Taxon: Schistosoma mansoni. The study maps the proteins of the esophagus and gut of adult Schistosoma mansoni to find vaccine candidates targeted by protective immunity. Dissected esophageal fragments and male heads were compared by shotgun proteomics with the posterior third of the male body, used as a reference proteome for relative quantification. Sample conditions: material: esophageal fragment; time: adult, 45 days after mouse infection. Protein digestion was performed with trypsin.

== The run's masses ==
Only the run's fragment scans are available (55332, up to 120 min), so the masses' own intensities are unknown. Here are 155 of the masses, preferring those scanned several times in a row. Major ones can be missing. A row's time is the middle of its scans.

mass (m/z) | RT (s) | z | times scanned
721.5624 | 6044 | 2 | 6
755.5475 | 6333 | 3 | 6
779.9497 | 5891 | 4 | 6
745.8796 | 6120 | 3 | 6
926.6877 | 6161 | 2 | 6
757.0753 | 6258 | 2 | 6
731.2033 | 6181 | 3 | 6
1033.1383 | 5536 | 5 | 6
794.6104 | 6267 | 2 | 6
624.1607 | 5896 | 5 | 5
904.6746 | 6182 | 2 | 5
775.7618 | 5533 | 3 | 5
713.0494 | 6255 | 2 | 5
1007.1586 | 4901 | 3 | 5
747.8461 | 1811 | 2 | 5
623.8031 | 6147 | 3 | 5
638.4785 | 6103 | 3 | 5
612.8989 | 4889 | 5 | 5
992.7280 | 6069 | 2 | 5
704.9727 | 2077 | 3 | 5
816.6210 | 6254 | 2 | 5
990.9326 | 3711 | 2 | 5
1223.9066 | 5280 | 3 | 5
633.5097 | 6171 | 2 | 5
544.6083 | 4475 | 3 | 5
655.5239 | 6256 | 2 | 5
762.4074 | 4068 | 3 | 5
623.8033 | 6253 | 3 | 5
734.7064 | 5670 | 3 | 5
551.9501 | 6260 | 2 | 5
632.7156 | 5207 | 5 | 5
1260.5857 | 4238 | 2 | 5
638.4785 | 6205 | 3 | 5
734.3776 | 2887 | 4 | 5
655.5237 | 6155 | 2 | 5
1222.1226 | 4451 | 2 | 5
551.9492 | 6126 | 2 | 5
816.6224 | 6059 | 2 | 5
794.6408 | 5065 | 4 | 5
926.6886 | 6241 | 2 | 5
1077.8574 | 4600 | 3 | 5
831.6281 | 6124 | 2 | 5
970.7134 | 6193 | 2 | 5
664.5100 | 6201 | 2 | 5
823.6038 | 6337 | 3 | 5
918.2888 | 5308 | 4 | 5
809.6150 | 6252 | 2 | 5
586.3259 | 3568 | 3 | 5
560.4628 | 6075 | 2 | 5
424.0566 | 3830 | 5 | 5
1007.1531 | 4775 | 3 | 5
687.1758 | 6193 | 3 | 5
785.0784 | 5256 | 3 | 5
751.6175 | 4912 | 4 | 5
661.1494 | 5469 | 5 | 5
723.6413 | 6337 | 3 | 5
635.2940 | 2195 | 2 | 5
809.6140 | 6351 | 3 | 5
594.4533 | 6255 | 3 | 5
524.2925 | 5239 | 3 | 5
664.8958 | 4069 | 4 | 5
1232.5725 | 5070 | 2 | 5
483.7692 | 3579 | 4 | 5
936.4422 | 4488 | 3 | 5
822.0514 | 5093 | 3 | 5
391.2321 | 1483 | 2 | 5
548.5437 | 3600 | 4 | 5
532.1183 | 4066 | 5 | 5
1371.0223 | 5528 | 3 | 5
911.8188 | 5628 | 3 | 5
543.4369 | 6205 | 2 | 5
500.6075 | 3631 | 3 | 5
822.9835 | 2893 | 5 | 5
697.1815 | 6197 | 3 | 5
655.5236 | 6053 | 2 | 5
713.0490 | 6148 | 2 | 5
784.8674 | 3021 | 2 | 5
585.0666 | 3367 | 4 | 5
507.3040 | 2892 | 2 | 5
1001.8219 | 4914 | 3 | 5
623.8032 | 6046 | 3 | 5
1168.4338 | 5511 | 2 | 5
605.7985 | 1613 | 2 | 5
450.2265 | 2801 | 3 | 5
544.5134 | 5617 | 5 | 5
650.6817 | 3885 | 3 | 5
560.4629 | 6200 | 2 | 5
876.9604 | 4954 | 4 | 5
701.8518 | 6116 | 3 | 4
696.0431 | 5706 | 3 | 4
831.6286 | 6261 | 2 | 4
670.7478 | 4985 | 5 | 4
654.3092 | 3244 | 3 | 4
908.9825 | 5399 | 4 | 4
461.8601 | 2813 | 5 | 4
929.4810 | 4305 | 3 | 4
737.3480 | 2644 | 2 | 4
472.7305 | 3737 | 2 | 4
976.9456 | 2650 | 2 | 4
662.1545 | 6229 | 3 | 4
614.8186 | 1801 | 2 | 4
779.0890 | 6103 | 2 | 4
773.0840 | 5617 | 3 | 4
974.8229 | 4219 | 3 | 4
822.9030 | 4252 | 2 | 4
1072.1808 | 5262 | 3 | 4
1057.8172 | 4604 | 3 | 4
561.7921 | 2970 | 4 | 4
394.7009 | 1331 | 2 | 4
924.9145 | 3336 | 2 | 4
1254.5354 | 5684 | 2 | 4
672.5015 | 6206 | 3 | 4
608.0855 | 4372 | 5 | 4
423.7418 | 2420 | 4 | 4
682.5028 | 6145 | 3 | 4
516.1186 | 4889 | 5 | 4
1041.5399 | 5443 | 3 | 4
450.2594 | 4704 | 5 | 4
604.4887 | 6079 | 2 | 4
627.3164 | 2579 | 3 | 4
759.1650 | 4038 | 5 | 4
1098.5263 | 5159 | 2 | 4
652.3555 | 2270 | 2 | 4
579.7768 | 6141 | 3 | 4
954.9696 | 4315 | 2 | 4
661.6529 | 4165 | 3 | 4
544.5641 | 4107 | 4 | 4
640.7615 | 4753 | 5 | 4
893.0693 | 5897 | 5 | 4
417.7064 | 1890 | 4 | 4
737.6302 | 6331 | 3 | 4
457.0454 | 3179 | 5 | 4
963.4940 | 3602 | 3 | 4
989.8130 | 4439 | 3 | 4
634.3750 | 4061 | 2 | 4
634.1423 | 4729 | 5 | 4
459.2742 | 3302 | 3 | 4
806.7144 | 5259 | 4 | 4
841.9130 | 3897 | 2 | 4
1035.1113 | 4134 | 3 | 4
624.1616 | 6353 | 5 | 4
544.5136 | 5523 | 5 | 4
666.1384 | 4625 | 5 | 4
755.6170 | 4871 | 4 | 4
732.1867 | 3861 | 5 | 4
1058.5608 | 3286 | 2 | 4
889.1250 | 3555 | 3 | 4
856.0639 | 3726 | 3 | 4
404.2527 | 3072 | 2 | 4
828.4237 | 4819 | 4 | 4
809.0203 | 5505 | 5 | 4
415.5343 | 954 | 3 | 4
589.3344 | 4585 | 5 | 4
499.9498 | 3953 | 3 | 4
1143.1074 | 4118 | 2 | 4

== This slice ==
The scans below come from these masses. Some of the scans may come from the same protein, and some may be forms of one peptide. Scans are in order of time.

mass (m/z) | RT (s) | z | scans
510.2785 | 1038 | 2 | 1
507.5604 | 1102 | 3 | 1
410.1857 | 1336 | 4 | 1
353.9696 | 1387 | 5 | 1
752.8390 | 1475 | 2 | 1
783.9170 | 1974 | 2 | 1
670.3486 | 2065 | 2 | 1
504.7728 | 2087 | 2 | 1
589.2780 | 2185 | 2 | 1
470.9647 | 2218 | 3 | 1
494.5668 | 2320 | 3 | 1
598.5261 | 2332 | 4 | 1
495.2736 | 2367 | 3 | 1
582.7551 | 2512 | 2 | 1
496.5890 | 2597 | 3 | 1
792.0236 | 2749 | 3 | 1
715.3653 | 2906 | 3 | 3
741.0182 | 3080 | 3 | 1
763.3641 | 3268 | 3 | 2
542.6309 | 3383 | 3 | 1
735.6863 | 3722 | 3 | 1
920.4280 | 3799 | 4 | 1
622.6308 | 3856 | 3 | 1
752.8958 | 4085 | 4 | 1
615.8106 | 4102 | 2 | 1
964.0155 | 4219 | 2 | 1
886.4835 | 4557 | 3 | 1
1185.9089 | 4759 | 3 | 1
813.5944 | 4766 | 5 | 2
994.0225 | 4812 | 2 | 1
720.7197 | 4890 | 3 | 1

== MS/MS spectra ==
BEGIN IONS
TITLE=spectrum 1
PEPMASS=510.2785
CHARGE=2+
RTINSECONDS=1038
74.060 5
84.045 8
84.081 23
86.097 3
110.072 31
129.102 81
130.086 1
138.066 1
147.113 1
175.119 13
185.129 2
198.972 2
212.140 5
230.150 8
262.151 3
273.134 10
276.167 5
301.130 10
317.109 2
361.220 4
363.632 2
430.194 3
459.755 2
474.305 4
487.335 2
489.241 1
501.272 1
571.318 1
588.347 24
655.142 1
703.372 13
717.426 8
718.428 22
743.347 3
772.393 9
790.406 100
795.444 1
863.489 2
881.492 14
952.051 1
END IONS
Annotated peaks: {"175.119": "y1 +R", "262.151": "y2 +S", "361.220": "y3 +V", "474.305": "y4 +L", "588.347": "y5 +N", "703.372": "y6 +D", "790.406": "y7 +S", "459.755": "y8^2+ +K", "230.150": "b2 +TK", "571.318": "y5-NH3", "772.393": "y7-H2O", "212.140": "b2-H2O", "74.060": "a1", "501.272": "p-H2O^2+", "317.109": "SDN internal", "430.194": "SDNL internal", "84.081": "K-NH3 immonium", "86.097": "L/I immonium"}
Putative IDs: {"TKSDNLVSR": "almost certain"}

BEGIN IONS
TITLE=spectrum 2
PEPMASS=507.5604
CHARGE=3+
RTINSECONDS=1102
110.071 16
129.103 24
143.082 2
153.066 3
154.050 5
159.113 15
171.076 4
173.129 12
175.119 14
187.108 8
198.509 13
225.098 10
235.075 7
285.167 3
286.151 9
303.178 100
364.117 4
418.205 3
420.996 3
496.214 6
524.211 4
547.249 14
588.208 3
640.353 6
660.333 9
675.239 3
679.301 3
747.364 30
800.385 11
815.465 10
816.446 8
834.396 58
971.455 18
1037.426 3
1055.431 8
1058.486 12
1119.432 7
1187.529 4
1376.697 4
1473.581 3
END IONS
Annotated peaks: {"175.119": "y1 +R", "303.178": "y2 +Q", "418.205": "y3 +D", "547.249": "y4 +E", "660.333": "y5 +L", "747.364": "y6 +S", "834.396": "y7 +S", "971.455": "y8 +H", "1058.486": "y9 +S", "1187.529": "y10 +E", "187.108": "b2 +VS", "285.167": "y2-H2O", "286.151": "y2-NH3", "159.113": "a2", "225.098": "SH internal", "235.075": "SM[Oxidation] internal", "364.117": "SM[Oxidation]E internal", "110.071": "H immonium"}
Putative IDs: {"VSM[Oxidation]ESHSSLEDQR": "almost certain"}

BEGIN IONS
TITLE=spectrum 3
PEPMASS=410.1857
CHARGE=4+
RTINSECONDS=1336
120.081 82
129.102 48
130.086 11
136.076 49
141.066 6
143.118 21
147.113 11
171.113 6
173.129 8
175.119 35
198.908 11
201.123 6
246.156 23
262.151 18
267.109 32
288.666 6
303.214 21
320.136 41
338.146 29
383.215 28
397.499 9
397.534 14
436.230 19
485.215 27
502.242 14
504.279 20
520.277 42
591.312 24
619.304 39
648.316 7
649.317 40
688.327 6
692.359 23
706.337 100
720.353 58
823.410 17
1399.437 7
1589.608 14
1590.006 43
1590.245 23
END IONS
Annotated peaks: {"175.119": "y1 +R", "246.156": "y2 +A", "383.215": "y3 +H", "520.277": "y4 +H", "591.312": "y5 +A", "692.359": "y6 +T", "267.109": "b2 +HE", "338.146": "b3 +A", "485.215": "b4 +F", "320.136": "b3-H2O", "120.081": "F immonium"}
Putative IDs: {"HEAFQSDMTAHHAR": "almost certain"}

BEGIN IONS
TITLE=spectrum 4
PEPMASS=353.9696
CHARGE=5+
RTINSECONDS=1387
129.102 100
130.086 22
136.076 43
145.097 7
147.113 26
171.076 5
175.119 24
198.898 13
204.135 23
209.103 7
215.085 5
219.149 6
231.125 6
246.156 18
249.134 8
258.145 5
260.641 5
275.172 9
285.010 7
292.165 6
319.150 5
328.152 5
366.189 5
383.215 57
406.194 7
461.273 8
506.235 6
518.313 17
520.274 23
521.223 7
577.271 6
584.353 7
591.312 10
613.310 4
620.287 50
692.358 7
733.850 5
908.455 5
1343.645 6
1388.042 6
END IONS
Compared with scan 3, this peptide measures about 128.10 Da heavier. Recurring here: that scan's y1, y2, y3, y4, y5 and y6. Moved by the same mass: scan 3's b4 to 613.310 (b5 here).
Annotated peaks: {"175.119": "y1 +R", "246.156": "y2 +A", "383.215": "y3 +H", "520.274": "y4 +H", "260.641": "y4^2+", "591.312": "y5 +A", "692.358": "y6 +T", "613.310": "b5", "366.189": "y3-NH3", "249.134": "b2-NH3", "406.194": "b7-NH3^2+"}
Putative IDs: {"KHEAFQSDMTAHHAR": "almost certain"}

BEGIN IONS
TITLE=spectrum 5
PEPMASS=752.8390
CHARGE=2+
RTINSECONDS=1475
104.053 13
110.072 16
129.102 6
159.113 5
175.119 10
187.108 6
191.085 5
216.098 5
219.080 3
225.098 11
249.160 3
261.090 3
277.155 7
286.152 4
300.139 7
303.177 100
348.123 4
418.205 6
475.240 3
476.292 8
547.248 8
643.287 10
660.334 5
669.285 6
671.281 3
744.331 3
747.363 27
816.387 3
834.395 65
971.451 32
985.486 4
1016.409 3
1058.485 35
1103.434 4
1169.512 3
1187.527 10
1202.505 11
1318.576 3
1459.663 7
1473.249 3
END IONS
Against scan 2, the neutral mass is about 16.00 Da lighter. Recurring here: that scan's y3, y4, y5, y6, y7, y8, y9 and y10.
Annotated peaks: {"175.119": "y1 +R", "303.177": "y2 +Q", "418.205": "y3 +D", "547.248": "y4 +E", "660.334": "y5 +L", "747.363": "y6 +S", "834.395": "y7 +S", "971.451": "y8 +H", "1058.485": "y9 +S", "1187.527": "y10 +E", "1318.576": "y11 +M", "187.108": "b2 +VS", "671.281": "b6", "1202.505": "b11", "286.152": "y2-NH3", "816.387": "y7-H2O", "1169.512": "y10-H2O", "300.139": "b3-H2O", "159.113": "a2", "643.287": "a6", "744.331": "p-NH3^2+", "191.085": "SM-CO internal", "219.080": "SM internal", "225.098": "SH internal", "261.090": "ME internal", "348.123": "SME internal", "104.053": "M immonium", "110.072": "H immonium"}
Putative IDs: {"VSMESHSSLEDQR": "almost certain"}

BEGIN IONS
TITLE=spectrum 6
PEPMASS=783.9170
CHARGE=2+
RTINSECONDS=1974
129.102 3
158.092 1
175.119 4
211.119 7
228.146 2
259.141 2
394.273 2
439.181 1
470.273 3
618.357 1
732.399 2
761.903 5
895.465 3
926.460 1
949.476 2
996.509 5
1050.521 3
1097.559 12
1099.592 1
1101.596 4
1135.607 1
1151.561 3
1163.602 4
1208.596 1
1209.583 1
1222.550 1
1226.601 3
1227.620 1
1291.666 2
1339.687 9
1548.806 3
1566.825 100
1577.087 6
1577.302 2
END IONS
Annotated peaks: {"175.119": "y1 +R", "618.357": "y5", "732.399": "y6 +N", "895.465": "y7 +Y", "996.509": "y8 +T", "1097.559": "y9 +T", "1226.601": "y10 +E", "1339.687": "y11 +L", "228.146": "b2 +AR", "470.273": "b4 +LE", "949.476": "b8", "1050.521": "b9 +T", "1163.602": "b10 +L", "1291.666": "b11 +Q", "158.092": "y1-NH3", "259.141": "y2-NH3", "1208.596": "y10-H2O", "1209.583": "y10-NH3", "211.119": "b2-NH3", "1135.607": "a10", "1566.825": "p"}
Putative IDs: {"ARLETTYNTLQTR": "almost certain"}

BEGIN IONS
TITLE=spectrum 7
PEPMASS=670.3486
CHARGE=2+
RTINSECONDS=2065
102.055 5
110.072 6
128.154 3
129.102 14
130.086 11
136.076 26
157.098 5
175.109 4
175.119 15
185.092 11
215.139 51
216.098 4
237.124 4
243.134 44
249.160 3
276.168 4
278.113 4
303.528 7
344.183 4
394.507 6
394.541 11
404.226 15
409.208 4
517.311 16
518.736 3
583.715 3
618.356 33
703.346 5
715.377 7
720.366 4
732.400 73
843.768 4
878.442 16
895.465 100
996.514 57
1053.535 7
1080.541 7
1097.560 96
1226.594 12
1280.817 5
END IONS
Compared with scan 6, this peptide measures about 227.14 Da lighter. The peaks in common include that scan's y1, y5, y6, y7, y8, y9 and y10. Shifted by that mass: that scan's b4 to 243.134 (b2 here).
Annotated peaks: {"175.119": "y1 +R", "276.168": "y2 +T", "404.226": "y3 +Q", "517.311": "y4 +L", "618.356": "y5 +T", "732.400": "y6 +N", "895.465": "y7 +Y", "996.514": "y8 +T", "1097.560": "y9 +T", "1226.594": "y10 +E", "243.134": "b2 +LE", "344.183": "b3 +T", "715.377": "y6-NH3", "878.442": "y7-NH3", "1080.541": "y9-NH3", "215.139": "a2", "216.098": "NT internal", "278.113": "YN internal", "102.055": "E immonium", "136.076": "Y immonium"}
Putative IDs: {"LETTYNTLQTR": "almost certain"}

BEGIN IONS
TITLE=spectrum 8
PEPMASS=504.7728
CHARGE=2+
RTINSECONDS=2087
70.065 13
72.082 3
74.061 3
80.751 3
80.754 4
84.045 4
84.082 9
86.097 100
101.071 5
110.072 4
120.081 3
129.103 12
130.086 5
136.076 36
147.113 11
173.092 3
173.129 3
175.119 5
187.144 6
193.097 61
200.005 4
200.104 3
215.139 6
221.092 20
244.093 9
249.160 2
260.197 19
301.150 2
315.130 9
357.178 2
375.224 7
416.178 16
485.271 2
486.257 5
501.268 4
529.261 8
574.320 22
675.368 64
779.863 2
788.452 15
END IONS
Annotated peaks: {"147.113": "y1 +K", "260.197": "y2 +I", "375.224": "y3 +D", "574.320": "y5 +AQ", "675.368": "y6 +T", "788.452": "y7 +I", "221.092": "b2 +GY", "129.103": "y1-H2O", "130.086": "y1-NH3", "485.271": "y4-H2O", "486.257": "y4-NH3", "193.097": "a2", "173.092": "TA internal", "187.144": "IT-CO internal", "200.104": "AQ internal", "215.139": "IT internal", "244.093": "QD internal", "301.150": "TAQ internal", "315.130": "AQD internal", "357.178": "QDI internal", "416.178": "TAQD internal", "74.061": "T immonium", "84.045": "Q-NH3 immonium", "84.082": "K-NH3 immonium", "86.097": "L/I immonium", "101.071": "Q immonium", "136.076": "Y immonium"}
Putative IDs: {"GYITAQDIK": "almost certain"}

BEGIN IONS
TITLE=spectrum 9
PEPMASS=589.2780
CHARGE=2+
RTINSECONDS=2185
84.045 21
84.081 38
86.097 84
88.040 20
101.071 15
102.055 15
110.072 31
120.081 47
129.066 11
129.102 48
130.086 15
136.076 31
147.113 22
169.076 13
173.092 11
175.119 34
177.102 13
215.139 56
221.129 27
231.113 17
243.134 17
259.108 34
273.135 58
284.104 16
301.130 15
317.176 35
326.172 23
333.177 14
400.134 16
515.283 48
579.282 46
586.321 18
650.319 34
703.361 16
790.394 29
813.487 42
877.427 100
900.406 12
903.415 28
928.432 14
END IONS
Annotated peaks: {"147.113": "y1 +K", "333.177": "y3 +AD", "703.361": "y6 +LEQ", "790.394": "y7 +S", "877.427": "y8 +S", "301.130": "b2 +NW", "129.102": "y1-H2O", "130.086": "y1-NH3", "284.104": "b2-NH3", "273.135": "a2", "84.045": "E-H2O immonium", "84.081": "K-NH3 immonium", "86.097": "L/I immonium", "88.040": "D immonium", "101.071": "Q immonium", "102.055": "E immonium"}
Putative IDs: {"NWSSLEQADK": "almost certain"}

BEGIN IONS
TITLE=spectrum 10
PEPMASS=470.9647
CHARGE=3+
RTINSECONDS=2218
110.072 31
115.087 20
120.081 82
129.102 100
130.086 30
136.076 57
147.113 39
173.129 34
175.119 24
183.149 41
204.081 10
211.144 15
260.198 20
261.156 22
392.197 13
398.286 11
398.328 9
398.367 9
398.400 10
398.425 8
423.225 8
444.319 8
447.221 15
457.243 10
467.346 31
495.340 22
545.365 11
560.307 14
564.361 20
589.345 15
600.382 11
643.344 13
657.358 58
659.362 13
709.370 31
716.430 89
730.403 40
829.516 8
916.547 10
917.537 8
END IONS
Annotated peaks: {"147.113": "y1 +K", "260.198": "y2 +L", "444.319": "y4 +AI", "545.365": "y5 +T", "716.430": "y7 +GN", "829.516": "y8 +L", "916.547": "y9 +S", "495.340": "b4", "129.102": "y1-H2O", "130.086": "y1-NH3", "564.361": "b5-H2O", "467.346": "a4"}
Putative IDs: {"RKPISLGNTAILK": "almost certain"}

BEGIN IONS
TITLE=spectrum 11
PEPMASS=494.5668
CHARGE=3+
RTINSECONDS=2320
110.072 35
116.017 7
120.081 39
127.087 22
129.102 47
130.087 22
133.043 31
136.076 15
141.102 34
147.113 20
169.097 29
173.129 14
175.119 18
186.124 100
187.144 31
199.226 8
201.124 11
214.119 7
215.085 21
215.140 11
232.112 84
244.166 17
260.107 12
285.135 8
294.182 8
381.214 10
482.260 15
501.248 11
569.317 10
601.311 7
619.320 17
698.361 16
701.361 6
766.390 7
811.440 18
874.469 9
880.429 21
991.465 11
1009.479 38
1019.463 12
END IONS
Annotated peaks: {"147.113": "y1 +K", "294.182": "y2 +F", "381.214": "y3 +S", "482.260": "y4 +T", "619.320": "y5 +H", "766.390": "y6 +F", "880.429": "y7 +N", "1009.479": "y8 +E", "214.119": "b2 +NV", "129.102": "y1-H2O", "130.087": "y1-NH3", "601.311": "y5-H2O", "991.465": "y8-H2O", "186.124": "a2", "232.112": "VC[Carbamidomethyl]-CO internal", "260.107": "VC[Carbamidomethyl] internal", "285.135": "FH internal", "110.072": "H immonium", "120.081": "F immonium", "133.043": "C(cam) immonium"}
Putative IDs: {"NVC[Carbamidomethyl]VENFHTSFK": "almost certain"}

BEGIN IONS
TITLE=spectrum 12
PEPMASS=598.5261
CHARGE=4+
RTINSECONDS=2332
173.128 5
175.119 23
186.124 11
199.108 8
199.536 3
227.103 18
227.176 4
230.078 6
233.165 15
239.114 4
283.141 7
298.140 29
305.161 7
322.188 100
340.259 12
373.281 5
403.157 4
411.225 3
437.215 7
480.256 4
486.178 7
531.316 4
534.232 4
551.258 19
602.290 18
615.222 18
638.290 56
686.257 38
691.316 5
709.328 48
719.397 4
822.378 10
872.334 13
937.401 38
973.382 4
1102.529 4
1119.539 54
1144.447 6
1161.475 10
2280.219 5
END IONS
Annotated peaks: {"175.119": "y1 +R", "322.188": "y2 +F", "437.215": "y3 +D", "551.258": "y4 +N", "638.290": "y5 +S", "709.328": "y6 +A", "1119.539": "y10", "486.178": "b4", "615.222": "b5 +E", "686.257": "b6 +A", "872.334": "b7 +W", "973.382": "b8 +T", "1144.447": "b10 +NG", "305.161": "y2-NH3", "534.232": "y4-NH3", "691.316": "y6-H2O", "186.124": "GK internal", "199.108": "PE-CO internal", "227.103": "PE internal", "230.078": "ND internal", "239.114": "TH internal", "298.140": "PEA internal", "411.225": "PEAL internal"}
Putative IDs: {"C[Carbamidomethyl]STHEAWTNGKPEALASNDFR": "almost certain"}

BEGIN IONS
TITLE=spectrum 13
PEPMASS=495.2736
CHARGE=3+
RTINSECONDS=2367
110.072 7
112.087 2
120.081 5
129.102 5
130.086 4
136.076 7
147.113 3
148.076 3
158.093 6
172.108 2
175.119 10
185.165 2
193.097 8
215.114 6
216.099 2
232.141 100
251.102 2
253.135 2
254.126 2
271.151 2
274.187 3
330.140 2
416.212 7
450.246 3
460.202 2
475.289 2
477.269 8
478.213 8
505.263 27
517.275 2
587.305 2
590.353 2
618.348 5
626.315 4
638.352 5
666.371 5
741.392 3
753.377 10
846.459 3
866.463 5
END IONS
Annotated peaks: {"147.113": "y1 +K", "475.289": "y4 +SQL", "638.352": "y5 +Y", "753.377": "y6 +D", "866.463": "y7 +I", "271.151": "b2 +NR", "505.263": "b4 +PH", "253.135": "b4^2+", "618.348": "b5 +L", "846.459": "b7 +ID", "129.102": "y1-H2O", "130.086": "y1-NH3", "254.126": "b2-NH3", "477.269": "a4", "590.353": "a5", "110.072": "H immonium", "112.087": "R-NH3 immonium", "136.076": "Y immonium"}
Putative IDs: {"NRPHLIDYSQLK": "almost certain"}

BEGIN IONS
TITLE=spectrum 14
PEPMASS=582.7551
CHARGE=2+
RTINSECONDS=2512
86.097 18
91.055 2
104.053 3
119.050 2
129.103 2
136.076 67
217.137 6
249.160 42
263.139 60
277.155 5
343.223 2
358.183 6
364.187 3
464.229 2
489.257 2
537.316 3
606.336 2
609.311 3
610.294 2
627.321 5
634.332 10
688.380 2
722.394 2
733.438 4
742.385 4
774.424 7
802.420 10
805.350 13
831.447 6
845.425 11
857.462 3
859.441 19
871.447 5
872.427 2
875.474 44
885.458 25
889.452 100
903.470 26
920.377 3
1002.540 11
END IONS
Annotated peaks: {"464.229": "y4", "805.350": "y7 +PED", "920.377": "y8 +D", "217.137": "a2", "86.097": "L/I immonium", "104.053": "M immonium"}
Putative IDs: {"MLDPEDMASR": "highly likely"}
Probably mixed in: YLSNRPATPF/2 at m/z 583.30, with y2 263.139, b2 277.155, b3 364.187, b5 634.332, y6 688.380, b7 802.420, y8 889.452, b8 903.470, y9 1002.540

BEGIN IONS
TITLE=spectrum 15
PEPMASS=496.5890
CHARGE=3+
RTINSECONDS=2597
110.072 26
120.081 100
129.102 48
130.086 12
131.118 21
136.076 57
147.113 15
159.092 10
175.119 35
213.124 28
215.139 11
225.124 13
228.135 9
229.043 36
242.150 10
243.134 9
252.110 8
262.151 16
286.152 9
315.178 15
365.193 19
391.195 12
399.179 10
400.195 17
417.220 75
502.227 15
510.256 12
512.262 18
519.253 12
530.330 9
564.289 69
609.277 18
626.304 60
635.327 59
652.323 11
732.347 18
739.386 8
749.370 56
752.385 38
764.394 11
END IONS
Annotated peaks: {"175.119": "y1 +R", "417.220": "y3 +NQ", "564.289": "y4 +F", "635.327": "y5 +A", "749.370": "y6 +N", "228.135": "b2 +LN", "365.193": "b3 +H", "512.262": "b4 +F", "626.304": "b5 +N", "739.386": "b6 +I", "286.152": "y2-NH3", "400.195": "y3-NH3", "732.347": "y6-NH3", "609.277": "b5-NH3", "252.110": "NH internal", "399.179": "NHF internal", "110.072": "H immonium", "120.081": "F immonium"}
Putative IDs: {"LNHFNINAFNQR": "almost certain"}

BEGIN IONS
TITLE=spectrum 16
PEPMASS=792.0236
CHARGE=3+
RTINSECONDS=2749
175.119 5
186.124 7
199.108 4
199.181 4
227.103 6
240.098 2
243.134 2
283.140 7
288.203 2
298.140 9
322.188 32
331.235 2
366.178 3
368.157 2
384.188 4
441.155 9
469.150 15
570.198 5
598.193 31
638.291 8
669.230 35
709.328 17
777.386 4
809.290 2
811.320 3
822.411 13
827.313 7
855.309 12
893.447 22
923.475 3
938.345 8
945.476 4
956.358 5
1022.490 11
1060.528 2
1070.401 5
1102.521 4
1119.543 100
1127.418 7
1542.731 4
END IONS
Relative to scan 12, this peptide measures about 17.03 Da lighter. The peaks in common include that scan's y1, y2, y5, y6 and y10. Moved by the same mass: that scan's b4 to 469.150, b5 to 598.193, b6 to 669.230, b7 to 855.309, b8 to 956.358.
Annotated peaks: {"175.119": "y1 +R", "322.188": "y2 +F", "638.291": "y5 +SND", "709.328": "y6 +A", "822.411": "y7 +L", "893.447": "y8 +A", "1022.490": "y9 +E", "1119.543": "y10 +P", "469.150": "b4", "598.193": "b5 +E", "669.230": "b6 +A", "855.309": "b7 +W", "956.358": "b8 +T", "1070.401": "b9 +N", "1127.418": "b10 +G", "1102.521": "y10-NH3", "938.345": "b8-H2O", "441.155": "a4", "570.198": "a5", "827.313": "a7", "186.124": "GK internal", "199.108": "PE-CO internal", "227.103": "PE internal", "298.140": "PEA internal", "368.157": "THE internal"}
Putative IDs: {"C[Pyro-carbamidomethyl]STHEAWTNGKPEALASNDFR": "more likely than not"}

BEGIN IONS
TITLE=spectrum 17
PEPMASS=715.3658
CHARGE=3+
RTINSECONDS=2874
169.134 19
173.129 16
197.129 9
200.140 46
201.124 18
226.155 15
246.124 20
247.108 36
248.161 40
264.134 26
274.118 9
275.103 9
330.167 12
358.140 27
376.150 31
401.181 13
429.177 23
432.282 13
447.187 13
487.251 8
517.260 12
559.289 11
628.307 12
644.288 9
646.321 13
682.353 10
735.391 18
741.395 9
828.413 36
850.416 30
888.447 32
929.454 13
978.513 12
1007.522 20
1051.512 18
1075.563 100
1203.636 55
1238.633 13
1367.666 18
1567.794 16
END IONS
Annotated peaks: {"248.161": "y2 +TK", "432.282": "y4 +AI", "735.391": "y7 +TSD", "850.416": "y8 +D", "978.513": "y9 +K", "1075.563": "y10 +P", "1238.633": "y11 +Y", "1367.666": "y12 +E", "1567.794": "y14 +SI", "274.118": "b2-H2O", "275.103": "b2-NH3", "376.150": "b3-NH3", "447.187": "b4-NH3", "559.289": "b5-H2O", "646.321": "b6-H2O", "888.447": "b8-H2O", "1051.512": "b9-H2O", "264.134": "a2", "173.129": "LS-CO internal", "201.124": "LS internal", "226.155": "PK internal", "330.167": "SIE internal", "644.288": "PKDTSD internal"}
Putative IDs: {"QYTALSIEYPKDTSDAITK": "almost certain"}

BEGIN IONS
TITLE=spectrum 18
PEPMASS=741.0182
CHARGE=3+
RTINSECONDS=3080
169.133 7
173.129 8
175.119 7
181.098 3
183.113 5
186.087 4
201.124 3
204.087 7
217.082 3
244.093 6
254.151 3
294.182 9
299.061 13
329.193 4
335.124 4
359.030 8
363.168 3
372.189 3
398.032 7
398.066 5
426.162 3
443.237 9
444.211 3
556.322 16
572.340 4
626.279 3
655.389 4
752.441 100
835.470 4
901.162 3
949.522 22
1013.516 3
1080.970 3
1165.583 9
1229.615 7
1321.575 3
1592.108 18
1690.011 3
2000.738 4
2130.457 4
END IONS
Annotated peaks: {"175.119": "y1 +R", "329.193": "y3 +GP", "443.237": "y4 +N", "556.322": "y5 +L", "655.389": "y6 +V", "752.441": "y7 +P", "1013.516": "y9 +NM[Oxidation]", "201.124": "b2 +LS", "444.211": "b5 +AGD", "949.522": "y9-CH4SO", "183.113": "b2-H2O", "254.151": "b3-H2O", "626.279": "b7-H2O", "173.129": "a2", "244.093": "AGD internal"}
Putative IDs: {"LSAGDAEYC[Carbamidomethyl]LQNM[Oxidation]PVLNGPR": "highly likely"}

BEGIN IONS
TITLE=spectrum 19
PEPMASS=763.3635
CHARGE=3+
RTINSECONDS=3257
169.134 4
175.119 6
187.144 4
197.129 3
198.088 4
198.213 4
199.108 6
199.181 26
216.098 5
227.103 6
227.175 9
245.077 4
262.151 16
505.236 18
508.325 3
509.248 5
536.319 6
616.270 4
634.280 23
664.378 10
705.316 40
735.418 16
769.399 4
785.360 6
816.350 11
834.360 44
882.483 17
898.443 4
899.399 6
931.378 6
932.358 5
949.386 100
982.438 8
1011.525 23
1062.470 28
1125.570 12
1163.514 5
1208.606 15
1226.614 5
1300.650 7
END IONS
Annotated peaks: {"175.119": "y1 +R", "262.151": "y2 +S", "505.236": "y4 +NE", "634.280": "y5 +E", "705.316": "y6 +A", "834.360": "y7 +E", "949.386": "y8 +D", "1062.470": "y9 +L", "1163.514": "y10 +T", "227.175": "b2 +LI", "536.319": "b5 +TAH", "664.378": "b6 +Q", "735.418": "b7 +A", "882.483": "b8 +F", "1011.525": "b9 +E", "1125.570": "b10 +N", "1226.614": "b11 +T", "616.270": "y5-H2O", "816.350": "y7-H2O", "931.378": "y8-H2O", "932.358": "y8-NH3", "1208.606": "b11-H2O", "199.181": "a2", "508.325": "a5", "198.088": "NT-H2O internal", "216.098": "NT internal", "245.077": "DE internal"}
Putative IDs: {"LITAHQAFENTLDEAENESR": "almost certain"}

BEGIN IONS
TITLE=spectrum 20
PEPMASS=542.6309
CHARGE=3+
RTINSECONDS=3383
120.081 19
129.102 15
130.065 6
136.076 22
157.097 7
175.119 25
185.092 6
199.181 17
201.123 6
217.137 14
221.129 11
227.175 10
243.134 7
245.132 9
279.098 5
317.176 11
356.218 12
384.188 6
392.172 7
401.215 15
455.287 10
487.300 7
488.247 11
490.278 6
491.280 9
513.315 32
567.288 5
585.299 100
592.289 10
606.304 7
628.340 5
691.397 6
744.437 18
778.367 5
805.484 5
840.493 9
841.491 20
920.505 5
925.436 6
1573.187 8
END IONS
Annotated peaks: {"175.119": "y1 +R", "401.215": "y3 +PE", "488.247": "y4 +S", "585.299": "y5 +P", "227.175": "b2 +LL", "356.218": "b3 +E", "455.287": "b4 +V", "384.188": "y3-NH3", "567.288": "y5-H2O", "199.181": "a2", "157.097": "PS-CO internal", "185.092": "PS internal", "201.123": "IS internal", "243.134": "LE internal"}
Putative IDs: {"LLEVISGESLPSPER": "almost certain"}
Probably mixed in: TFNTHVFWSIGC[Carbamidomethyl]R/3 at m/z 542.26, with y3 392.172, y5 592.289, y6 778.367, y7 925.436

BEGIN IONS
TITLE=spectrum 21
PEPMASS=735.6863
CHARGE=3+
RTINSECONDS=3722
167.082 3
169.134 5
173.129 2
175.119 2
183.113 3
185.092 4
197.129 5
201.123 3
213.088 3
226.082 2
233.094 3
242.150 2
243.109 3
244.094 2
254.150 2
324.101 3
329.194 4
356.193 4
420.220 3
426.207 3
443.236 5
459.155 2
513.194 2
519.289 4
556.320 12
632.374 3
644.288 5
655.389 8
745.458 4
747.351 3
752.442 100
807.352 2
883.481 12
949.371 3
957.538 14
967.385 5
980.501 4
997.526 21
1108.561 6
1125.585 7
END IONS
Relative to scan 18, the neutral mass is about 16.00 Da lighter. The peaks in common include scan 18's b2, y1, y3, y4, y5, y6 and y7. Shifted by that mass: scan 18's y9 to 997.526.
Annotated peaks: {"175.119": "y1 +R", "329.194": "y3 +GP", "443.236": "y4 +N", "556.320": "y5 +L", "655.389": "y6 +V", "752.442": "y7 +P", "883.481": "y8 +M", "997.526": "y9 +N", "1125.585": "y10 +Q", "201.123": "b2 +LS", "644.288": "b7", "807.352": "b8 +Y", "967.385": "b9 +C[Carbamidomethyl]", "426.207": "y4-NH3", "980.501": "y9-NH3", "1108.561": "y10-NH3", "183.113": "b2-H2O", "254.150": "b3-H2O", "949.371": "b9-H2O", "173.129": "a2", "169.134": "PV-CO internal", "197.129": "PV internal", "242.150": "LQ internal", "243.109": "QN internal", "244.094": "AGD internal", "324.101": "YC[Carbamidomethyl] internal", "356.193": "LQN internal"}
Putative IDs: {"LSAGDAEYC[Carbamidomethyl]LQNMPVLNGPR": "almost certain"}

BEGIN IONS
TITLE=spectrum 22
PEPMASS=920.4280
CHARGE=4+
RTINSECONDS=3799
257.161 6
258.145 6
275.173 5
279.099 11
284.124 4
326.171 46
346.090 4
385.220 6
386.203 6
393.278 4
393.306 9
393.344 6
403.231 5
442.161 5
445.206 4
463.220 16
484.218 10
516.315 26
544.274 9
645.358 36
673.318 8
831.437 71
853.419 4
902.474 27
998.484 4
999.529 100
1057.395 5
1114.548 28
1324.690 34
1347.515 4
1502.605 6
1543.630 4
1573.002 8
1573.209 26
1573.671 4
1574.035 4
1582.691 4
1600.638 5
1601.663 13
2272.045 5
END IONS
Annotated peaks: {"275.173": "y2 +QK", "403.231": "y3 +Q", "516.315": "y4 +L", "645.358": "y5 +E", "831.437": "y6 +W", "902.474": "y7 +A", "999.529": "y8 +P", "1114.548": "y9 +D", "1324.690": "y11 +PI", "463.220": "b4", "257.161": "y2-H2O", "258.145": "y2-NH3", "385.220": "y3-H2O", "386.203": "y3-NH3", "445.206": "b4-H2O", "1573.671": "b28-NH3^2+", "279.099": "YD internal", "284.124": "EGP internal", "326.171": "PID internal", "346.090": "DDD internal", "442.161": "YDY internal", "484.218": "PAWE internal"}
Putative IDs: {"AIYDYEGPVDDDDDVESNKDVPIDPAWELQQK": "highly likely"}

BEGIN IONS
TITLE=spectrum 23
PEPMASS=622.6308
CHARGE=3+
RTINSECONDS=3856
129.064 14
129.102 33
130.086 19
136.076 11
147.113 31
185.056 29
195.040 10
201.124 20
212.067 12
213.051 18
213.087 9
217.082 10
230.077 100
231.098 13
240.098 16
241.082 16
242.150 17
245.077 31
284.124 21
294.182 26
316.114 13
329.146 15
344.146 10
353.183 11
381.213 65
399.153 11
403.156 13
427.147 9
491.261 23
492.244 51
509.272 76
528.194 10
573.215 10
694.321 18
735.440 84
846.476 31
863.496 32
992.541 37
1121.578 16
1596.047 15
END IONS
Annotated peaks: {"147.113": "y1 +K", "294.182": "y2 +F", "381.213": "y3 +S", "509.272": "y4 +Q", "735.440": "y6 +LI", "863.496": "y7 +Q", "992.541": "y8 +E", "1121.578": "y9 +E", "230.077": "b2 +DN", "329.146": "b3 +V", "573.215": "b5 +DE", "129.102": "y1-H2O", "130.086": "y1-NH3", "491.261": "y4-H2O", "492.244": "y4-NH3", "846.476": "y7-NH3", "212.067": "b2-H2O", "213.051": "b2-NH3", "427.147": "b4-NH3", "213.087": "TE-H2O internal", "217.082": "DE-CO internal", "231.098": "TE internal", "242.150": "QL internal", "245.077": "DE internal", "316.114": "DEA internal", "344.146": "VDE internal"}
Putative IDs: {"DNVDEATEEQLIQSFK": "almost certain"}

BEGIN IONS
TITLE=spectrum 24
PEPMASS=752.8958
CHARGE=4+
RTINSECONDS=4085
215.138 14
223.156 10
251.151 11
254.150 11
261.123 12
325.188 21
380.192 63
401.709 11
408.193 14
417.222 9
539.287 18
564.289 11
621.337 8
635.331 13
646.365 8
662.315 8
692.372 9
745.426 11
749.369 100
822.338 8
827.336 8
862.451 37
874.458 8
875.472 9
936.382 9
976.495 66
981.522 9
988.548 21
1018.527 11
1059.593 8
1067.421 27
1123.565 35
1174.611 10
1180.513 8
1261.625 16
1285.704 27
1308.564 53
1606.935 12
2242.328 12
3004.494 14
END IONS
Annotated peaks: {"417.222": "y3 +NQR", "564.289": "y4 +F", "635.331": "y5 +A", "749.369": "y6 +N", "862.451": "y7 +I", "976.495": "y8 +N", "1123.565": "y9 +F", "539.287": "y13^3+", "380.192": "b3 +IEH", "621.337": "b5 +IQ", "692.372": "b6 +A", "1018.527": "b9-NH3", "215.138": "a2", "223.156": "HI-CO internal", "251.151": "HI internal"}
Putative IDs: {"IEHIQALTEELNKLNHFNINAFNQR at M+2": "more likely than not", "IEHIQALTEELN[Deamidated]KLNHFNINAFNQR at M+1": "less likely", "IEHIQALTEELNKLN[Deamidated]HFNINAFNQR at M+1": "less likely"}
The 1 Da shift has two readings: isotope or deamidation.

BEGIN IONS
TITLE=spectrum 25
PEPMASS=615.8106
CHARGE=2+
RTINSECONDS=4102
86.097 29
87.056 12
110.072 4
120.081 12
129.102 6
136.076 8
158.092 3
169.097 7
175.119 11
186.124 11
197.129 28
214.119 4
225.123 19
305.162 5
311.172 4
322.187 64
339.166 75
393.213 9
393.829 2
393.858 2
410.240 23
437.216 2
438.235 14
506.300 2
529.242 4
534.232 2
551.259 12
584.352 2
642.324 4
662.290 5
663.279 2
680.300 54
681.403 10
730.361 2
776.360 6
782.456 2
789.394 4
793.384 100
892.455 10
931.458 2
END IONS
Annotated peaks: {"175.119": "y1 +R", "322.187": "y2 +F", "437.216": "y3 +D", "551.259": "y4 +N", "680.300": "y5 +E", "793.384": "y6 +I", "892.455": "y7 +V", "225.123": "b2 +[Gln->pyro-Glu]-QI", "339.166": "b3 +N", "438.235": "b4 +V", "158.092": "y1-NH3", "305.162": "y2-NH3", "534.232": "y4-NH3", "662.290": "y5-H2O", "663.279": "y5-NH3", "776.360": "y6-NH3", "197.129": "a2", "311.172": "a3", "410.240": "a4", "186.124": "NV-CO internal", "214.119": "NV internal", "86.097": "L/I immonium", "87.056": "N immonium", "120.081": "F immonium"}
Putative IDs: {"[Gln->pyro-Glu]-QINVIENDFR": "almost certain"}
Probably mixed in: HDYLIFYITPAIQPR/3 at m/z 616.33, with b4 529.242, y5 584.352, b5 642.324, y6 681.403, y7 782.456, b6 789.394

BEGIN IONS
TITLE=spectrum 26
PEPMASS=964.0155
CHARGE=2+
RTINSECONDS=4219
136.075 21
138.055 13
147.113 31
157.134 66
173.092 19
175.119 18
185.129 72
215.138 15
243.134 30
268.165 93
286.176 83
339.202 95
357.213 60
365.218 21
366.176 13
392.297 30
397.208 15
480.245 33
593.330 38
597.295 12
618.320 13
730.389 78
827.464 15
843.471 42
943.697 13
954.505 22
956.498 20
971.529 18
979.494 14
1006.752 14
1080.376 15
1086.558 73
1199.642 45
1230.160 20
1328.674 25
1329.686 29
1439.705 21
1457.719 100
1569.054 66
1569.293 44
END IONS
Annotated peaks: {"147.113": "y1 +K", "365.218": "y3 +FA", "480.245": "y4 +D", "593.330": "y5 +L", "730.389": "y6 +H", "843.471": "y7 +L", "971.529": "y8 +Q", "1086.558": "y9 +D", "1199.642": "y10 +I", "1328.674": "y11 +E", "1457.719": "y12 +E", "185.129": "b2 +AL", "286.176": "b3 +T", "357.213": "b4 +A", "956.498": "b9", "954.505": "y8-NH3", "1439.705": "y12-H2O", "268.165": "b3-H2O", "339.202": "b4-H2O", "157.134": "a2", "173.092": "TA internal", "215.138": "LT internal", "243.134": "LE internal", "366.176": "HLD internal", "1329.686": "y11 M+1"}
Putative IDs: {"ALTALEEIDQLHLDFAK": "almost certain"}

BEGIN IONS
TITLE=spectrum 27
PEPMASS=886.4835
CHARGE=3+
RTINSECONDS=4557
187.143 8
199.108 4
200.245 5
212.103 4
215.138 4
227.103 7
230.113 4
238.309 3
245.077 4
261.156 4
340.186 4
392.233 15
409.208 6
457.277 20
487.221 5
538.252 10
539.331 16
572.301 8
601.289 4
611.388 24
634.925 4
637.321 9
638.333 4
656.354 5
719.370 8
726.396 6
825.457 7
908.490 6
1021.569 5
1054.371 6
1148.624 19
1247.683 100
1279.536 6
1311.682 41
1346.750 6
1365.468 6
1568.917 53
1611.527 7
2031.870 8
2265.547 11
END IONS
Annotated peaks: {"726.396": "y6", "825.457": "y7 +V", "1311.682": "y11", "656.354": "y11^2+", "611.388": "b6", "1148.624": "b11", "1247.683": "b12 +V", "1346.750": "b13 +V", "638.333": "y5-NH3", "908.490": "b17-NH3^2+", "199.108": "PE-CO internal", "227.103": "PE internal", "245.077": "DE internal", "340.186": "PEI internal", "409.208": "PPVD internal", "487.221": "PEIM[Oxidation] internal", "538.252": "PPVDE internal", "637.321": "PPVDEV internal"}
Putative IDs: {"AALNKLPPVDEVVPEIM[Oxidation]VAYFGLR": "highly likely"}

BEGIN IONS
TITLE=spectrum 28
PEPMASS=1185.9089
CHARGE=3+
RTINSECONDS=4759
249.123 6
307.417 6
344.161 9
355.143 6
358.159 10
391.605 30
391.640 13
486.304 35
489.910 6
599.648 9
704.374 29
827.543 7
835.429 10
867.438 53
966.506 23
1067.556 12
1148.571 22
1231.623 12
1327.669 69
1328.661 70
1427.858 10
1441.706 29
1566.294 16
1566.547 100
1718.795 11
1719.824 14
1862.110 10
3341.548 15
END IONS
Annotated peaks: {"486.304": "y4", "704.374": "y6 +SM", "867.438": "y7 +Y", "966.506": "y8 +V", "1067.556": "y9 +T", "1327.669": "y11 +PY", "1441.706": "y12 +N", "835.429": "b7", "1148.571": "b10 +NQA", "358.159": "LED internal", "1328.661": "y11 M+1"}
Putative IDs: {"LNELEHVNQALEDAYVFENPYTVYSMPTLR": "highly likely"}

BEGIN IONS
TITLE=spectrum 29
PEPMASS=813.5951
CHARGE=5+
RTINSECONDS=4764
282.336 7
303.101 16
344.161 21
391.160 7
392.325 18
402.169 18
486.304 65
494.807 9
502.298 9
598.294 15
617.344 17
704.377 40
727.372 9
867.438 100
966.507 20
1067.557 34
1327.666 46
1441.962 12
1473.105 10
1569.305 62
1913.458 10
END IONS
Relative to scan 28, this peptide measures about 508.23 Da heavier. Shared peaks include scan 28's y4, y6, y7, y8, y9 and y11.
Annotated peaks: {"486.304": "y4", "617.344": "y5 +M", "704.377": "y6 +S", "867.438": "y7 +Y", "966.507": "y8 +V", "1067.557": "y9 +T", "1327.666": "y11 +PY", "391.160": "FEN internal"}
Putative IDs: {"HQDKLNELEHVNQALEDAYVFENPYTVYSMPTLR": "about even"}

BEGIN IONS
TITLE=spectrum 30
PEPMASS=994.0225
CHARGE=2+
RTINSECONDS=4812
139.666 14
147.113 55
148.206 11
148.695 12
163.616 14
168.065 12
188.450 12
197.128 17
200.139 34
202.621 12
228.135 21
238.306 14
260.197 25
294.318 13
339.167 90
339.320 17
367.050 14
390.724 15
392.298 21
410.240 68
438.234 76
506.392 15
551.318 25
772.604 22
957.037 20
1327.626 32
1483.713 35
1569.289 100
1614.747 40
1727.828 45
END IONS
Annotated peaks: {"147.113": "y1 +K", "260.197": "y2 +I", "339.167": "b3 +[Gln->pyro-Glu]-QIN", "438.234": "b4 +V", "551.318": "b5 +I", "1327.626": "b11", "1483.713": "b13 +GV", "1614.747": "b14 +M", "1727.828": "b15 +L", "197.128": "a2", "410.240": "a4", "200.139": "IN-CO internal", "228.135": "IN internal"}
Putative IDs: {"[Gln->pyro-Glu]-QINVIENDFRDGVMLIK": "almost certain"}

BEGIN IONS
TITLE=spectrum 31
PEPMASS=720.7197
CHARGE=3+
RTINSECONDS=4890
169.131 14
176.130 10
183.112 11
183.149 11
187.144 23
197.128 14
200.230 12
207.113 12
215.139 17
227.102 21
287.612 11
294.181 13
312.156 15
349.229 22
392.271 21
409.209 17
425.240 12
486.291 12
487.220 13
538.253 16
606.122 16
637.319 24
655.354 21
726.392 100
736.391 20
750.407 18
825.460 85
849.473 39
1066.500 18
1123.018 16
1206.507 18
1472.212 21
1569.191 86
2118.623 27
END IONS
Relative to scan 27, this peptide measures about 497.29 Da lighter. Shared peaks include that scan's y6 and y7. Shifted by that mass: that scan's b12 to 750.407 (b7 here), b13 to 849.473 (b8 here).
Annotated peaks: {"655.354": "y5", "726.392": "y6 +A", "825.460": "y7 +V", "750.407": "b7", "849.473": "b8 +V", "183.149": "a2", "294.181": "PPV internal", "312.156": "PVD internal", "409.209": "PPVD internal", "425.240": "EVVP internal", "487.220": "PEIM[Oxidation] internal", "538.253": "PPVDE internal", "637.319": "PPVDEV internal"}
Putative IDs: {"LPPVDEVVPEIM[Oxidation]VAYFGLR": "highly likely"}

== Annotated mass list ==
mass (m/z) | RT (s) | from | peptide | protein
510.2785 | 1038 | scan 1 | TKSDNLVSR | ATP synthase subunit d, mitochondrial (G4LYX7)
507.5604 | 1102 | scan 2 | VSM[Oxidation]ESHSSLEDQR | Putative alpha-actinin (G4VBW4)
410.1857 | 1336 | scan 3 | HEAFQSDMTAHHAR | Putative alpha-actinin (G4VBW4)
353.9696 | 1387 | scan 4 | KHEAFQSDMTAHHAR | Putative alpha-actinin (G4VBW4)
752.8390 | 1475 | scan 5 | VSMESHSSLEDQR | Putative alpha-actinin (G4VBW4)
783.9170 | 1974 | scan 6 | ARLETTYNTLQTR | Putative alpha-actinin (G4VBW4)
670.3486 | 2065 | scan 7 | LETTYNTLQTR | Putative alpha-actinin (G4VBW4)
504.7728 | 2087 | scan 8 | GYITAQDIK | Putative alpha-actinin (G4VBW4)
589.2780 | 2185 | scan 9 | NWSSLEQADK | Putative alpha-actinin (G4VBW4)
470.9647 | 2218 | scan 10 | RKPISLGNTAILK | ATP synthase subunit d, mitochondrial (G4LYX7)
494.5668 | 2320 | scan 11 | NVC[Carbamidomethyl]VENFHTSFK | Putative alpha-actinin (G4VBW4)
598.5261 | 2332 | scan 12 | C[Carbamidomethyl]STHEAWTNGKPEALASNDFR | Putative alpha-actinin (G4VBW4)
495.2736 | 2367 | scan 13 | NRPHLIDYSQLK | Putative alpha-actinin (G4VBW4)
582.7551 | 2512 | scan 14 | MLDPEDMASR | Putative alpha-actinin (G4VBW4)
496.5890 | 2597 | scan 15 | LNHFNINAFNQR | Putative alpha-actinin (G4VBW4)
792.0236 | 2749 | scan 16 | C[Pyro-carbamidomethyl]STHEAWTNGKPEALASNDFR (uncertain) | Putative alpha-actinin (G4VBW4), if the peptide is right
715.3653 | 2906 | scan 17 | QYTALSIEYPKDTSDAITK | ATP synthase subunit d, mitochondrial (G4LYX7)
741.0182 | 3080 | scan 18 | LSAGDAEYC[Carbamidomethyl]LQNM[Oxidation]PVLNGPR | Putative alpha-actinin (G4VBW4)
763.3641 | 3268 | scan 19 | LITAHQAFENTLDEAENESR | Putative alpha-actinin (G4VBW4)
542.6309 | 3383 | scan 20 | LLEVISGESLPSPER | Putative alpha-actinin (G4VBW4)
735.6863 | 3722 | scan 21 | LSAGDAEYC[Carbamidomethyl]LQNMPVLNGPR | Putative alpha-actinin (G4VBW4)
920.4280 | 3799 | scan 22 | AIYDYEGPVDDDDDVESNKDVPIDPAWELQQK | Putative alpha-actinin (G4VBW4)
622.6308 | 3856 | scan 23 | DNVDEATEEQLIQSFK | Putative alpha-actinin (G4VBW4)
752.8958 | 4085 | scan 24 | IEHIQALTEELNKLNHFNINAFNQR at M+2 (uncertain) | Putative alpha-actinin (G4VBW4)
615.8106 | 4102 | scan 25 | [Gln->pyro-Glu]-QINVIENDFR | Putative alpha-actinin (G4VBW4)
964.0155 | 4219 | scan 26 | ALTALEEIDQLHLDFAK | Putative alpha-actinin (G4VBW4)
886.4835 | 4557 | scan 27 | AALNKLPPVDEVVPEIM[Oxidation]VAYFGLR | ATP synthase subunit d, mitochondrial (G4LYX7)
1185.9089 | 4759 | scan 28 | LNELEHVNQALEDAYVFENPYTVYSMPTLR | Putative alpha-actinin (G4VBW4)
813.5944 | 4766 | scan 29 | HQDKLNELEHVNQALEDAYVFENPYTVYSMPTLR (uncertain) | Putative alpha-actinin (G4VBW4), if the peptide is right
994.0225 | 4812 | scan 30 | [Gln->pyro-Glu]-QINVIENDFRDGVMLIK | Putative alpha-actinin (G4VBW4)
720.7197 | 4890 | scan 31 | LPPVDEVVPEIM[Oxidation]VAYFGLR | ATP synthase subunit d, mitochondrial (G4LYX7)

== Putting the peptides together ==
- Scans 1, 10, 17, 27 and 31: 5 peptides of ATP synthase subunit d, mitochondrial (G4LYX7). These scans cover residues 33-41, 73-91, 122-145 and 153-165 of its 176 residues.
- Scans 2, 3, 4, 5, 6, 7, 8, 9, 11, 12, 13, 14, 15, 18, 19, 20, 21, 22, 23, 24, 25, 26, 28 and 30: 22 peptides of Putative alpha-actinin (G4VBW4). These scans cover residues 2-33, 50-81, 162-173, 185-196, 220-229, 331-343, 366-375, 402-422, 435-474, 499-515, 546-565, 655-667, 684-713, 833-848, 855-863 and 866-885 of its 906 residues. Scans 16 and 29 may belong here too.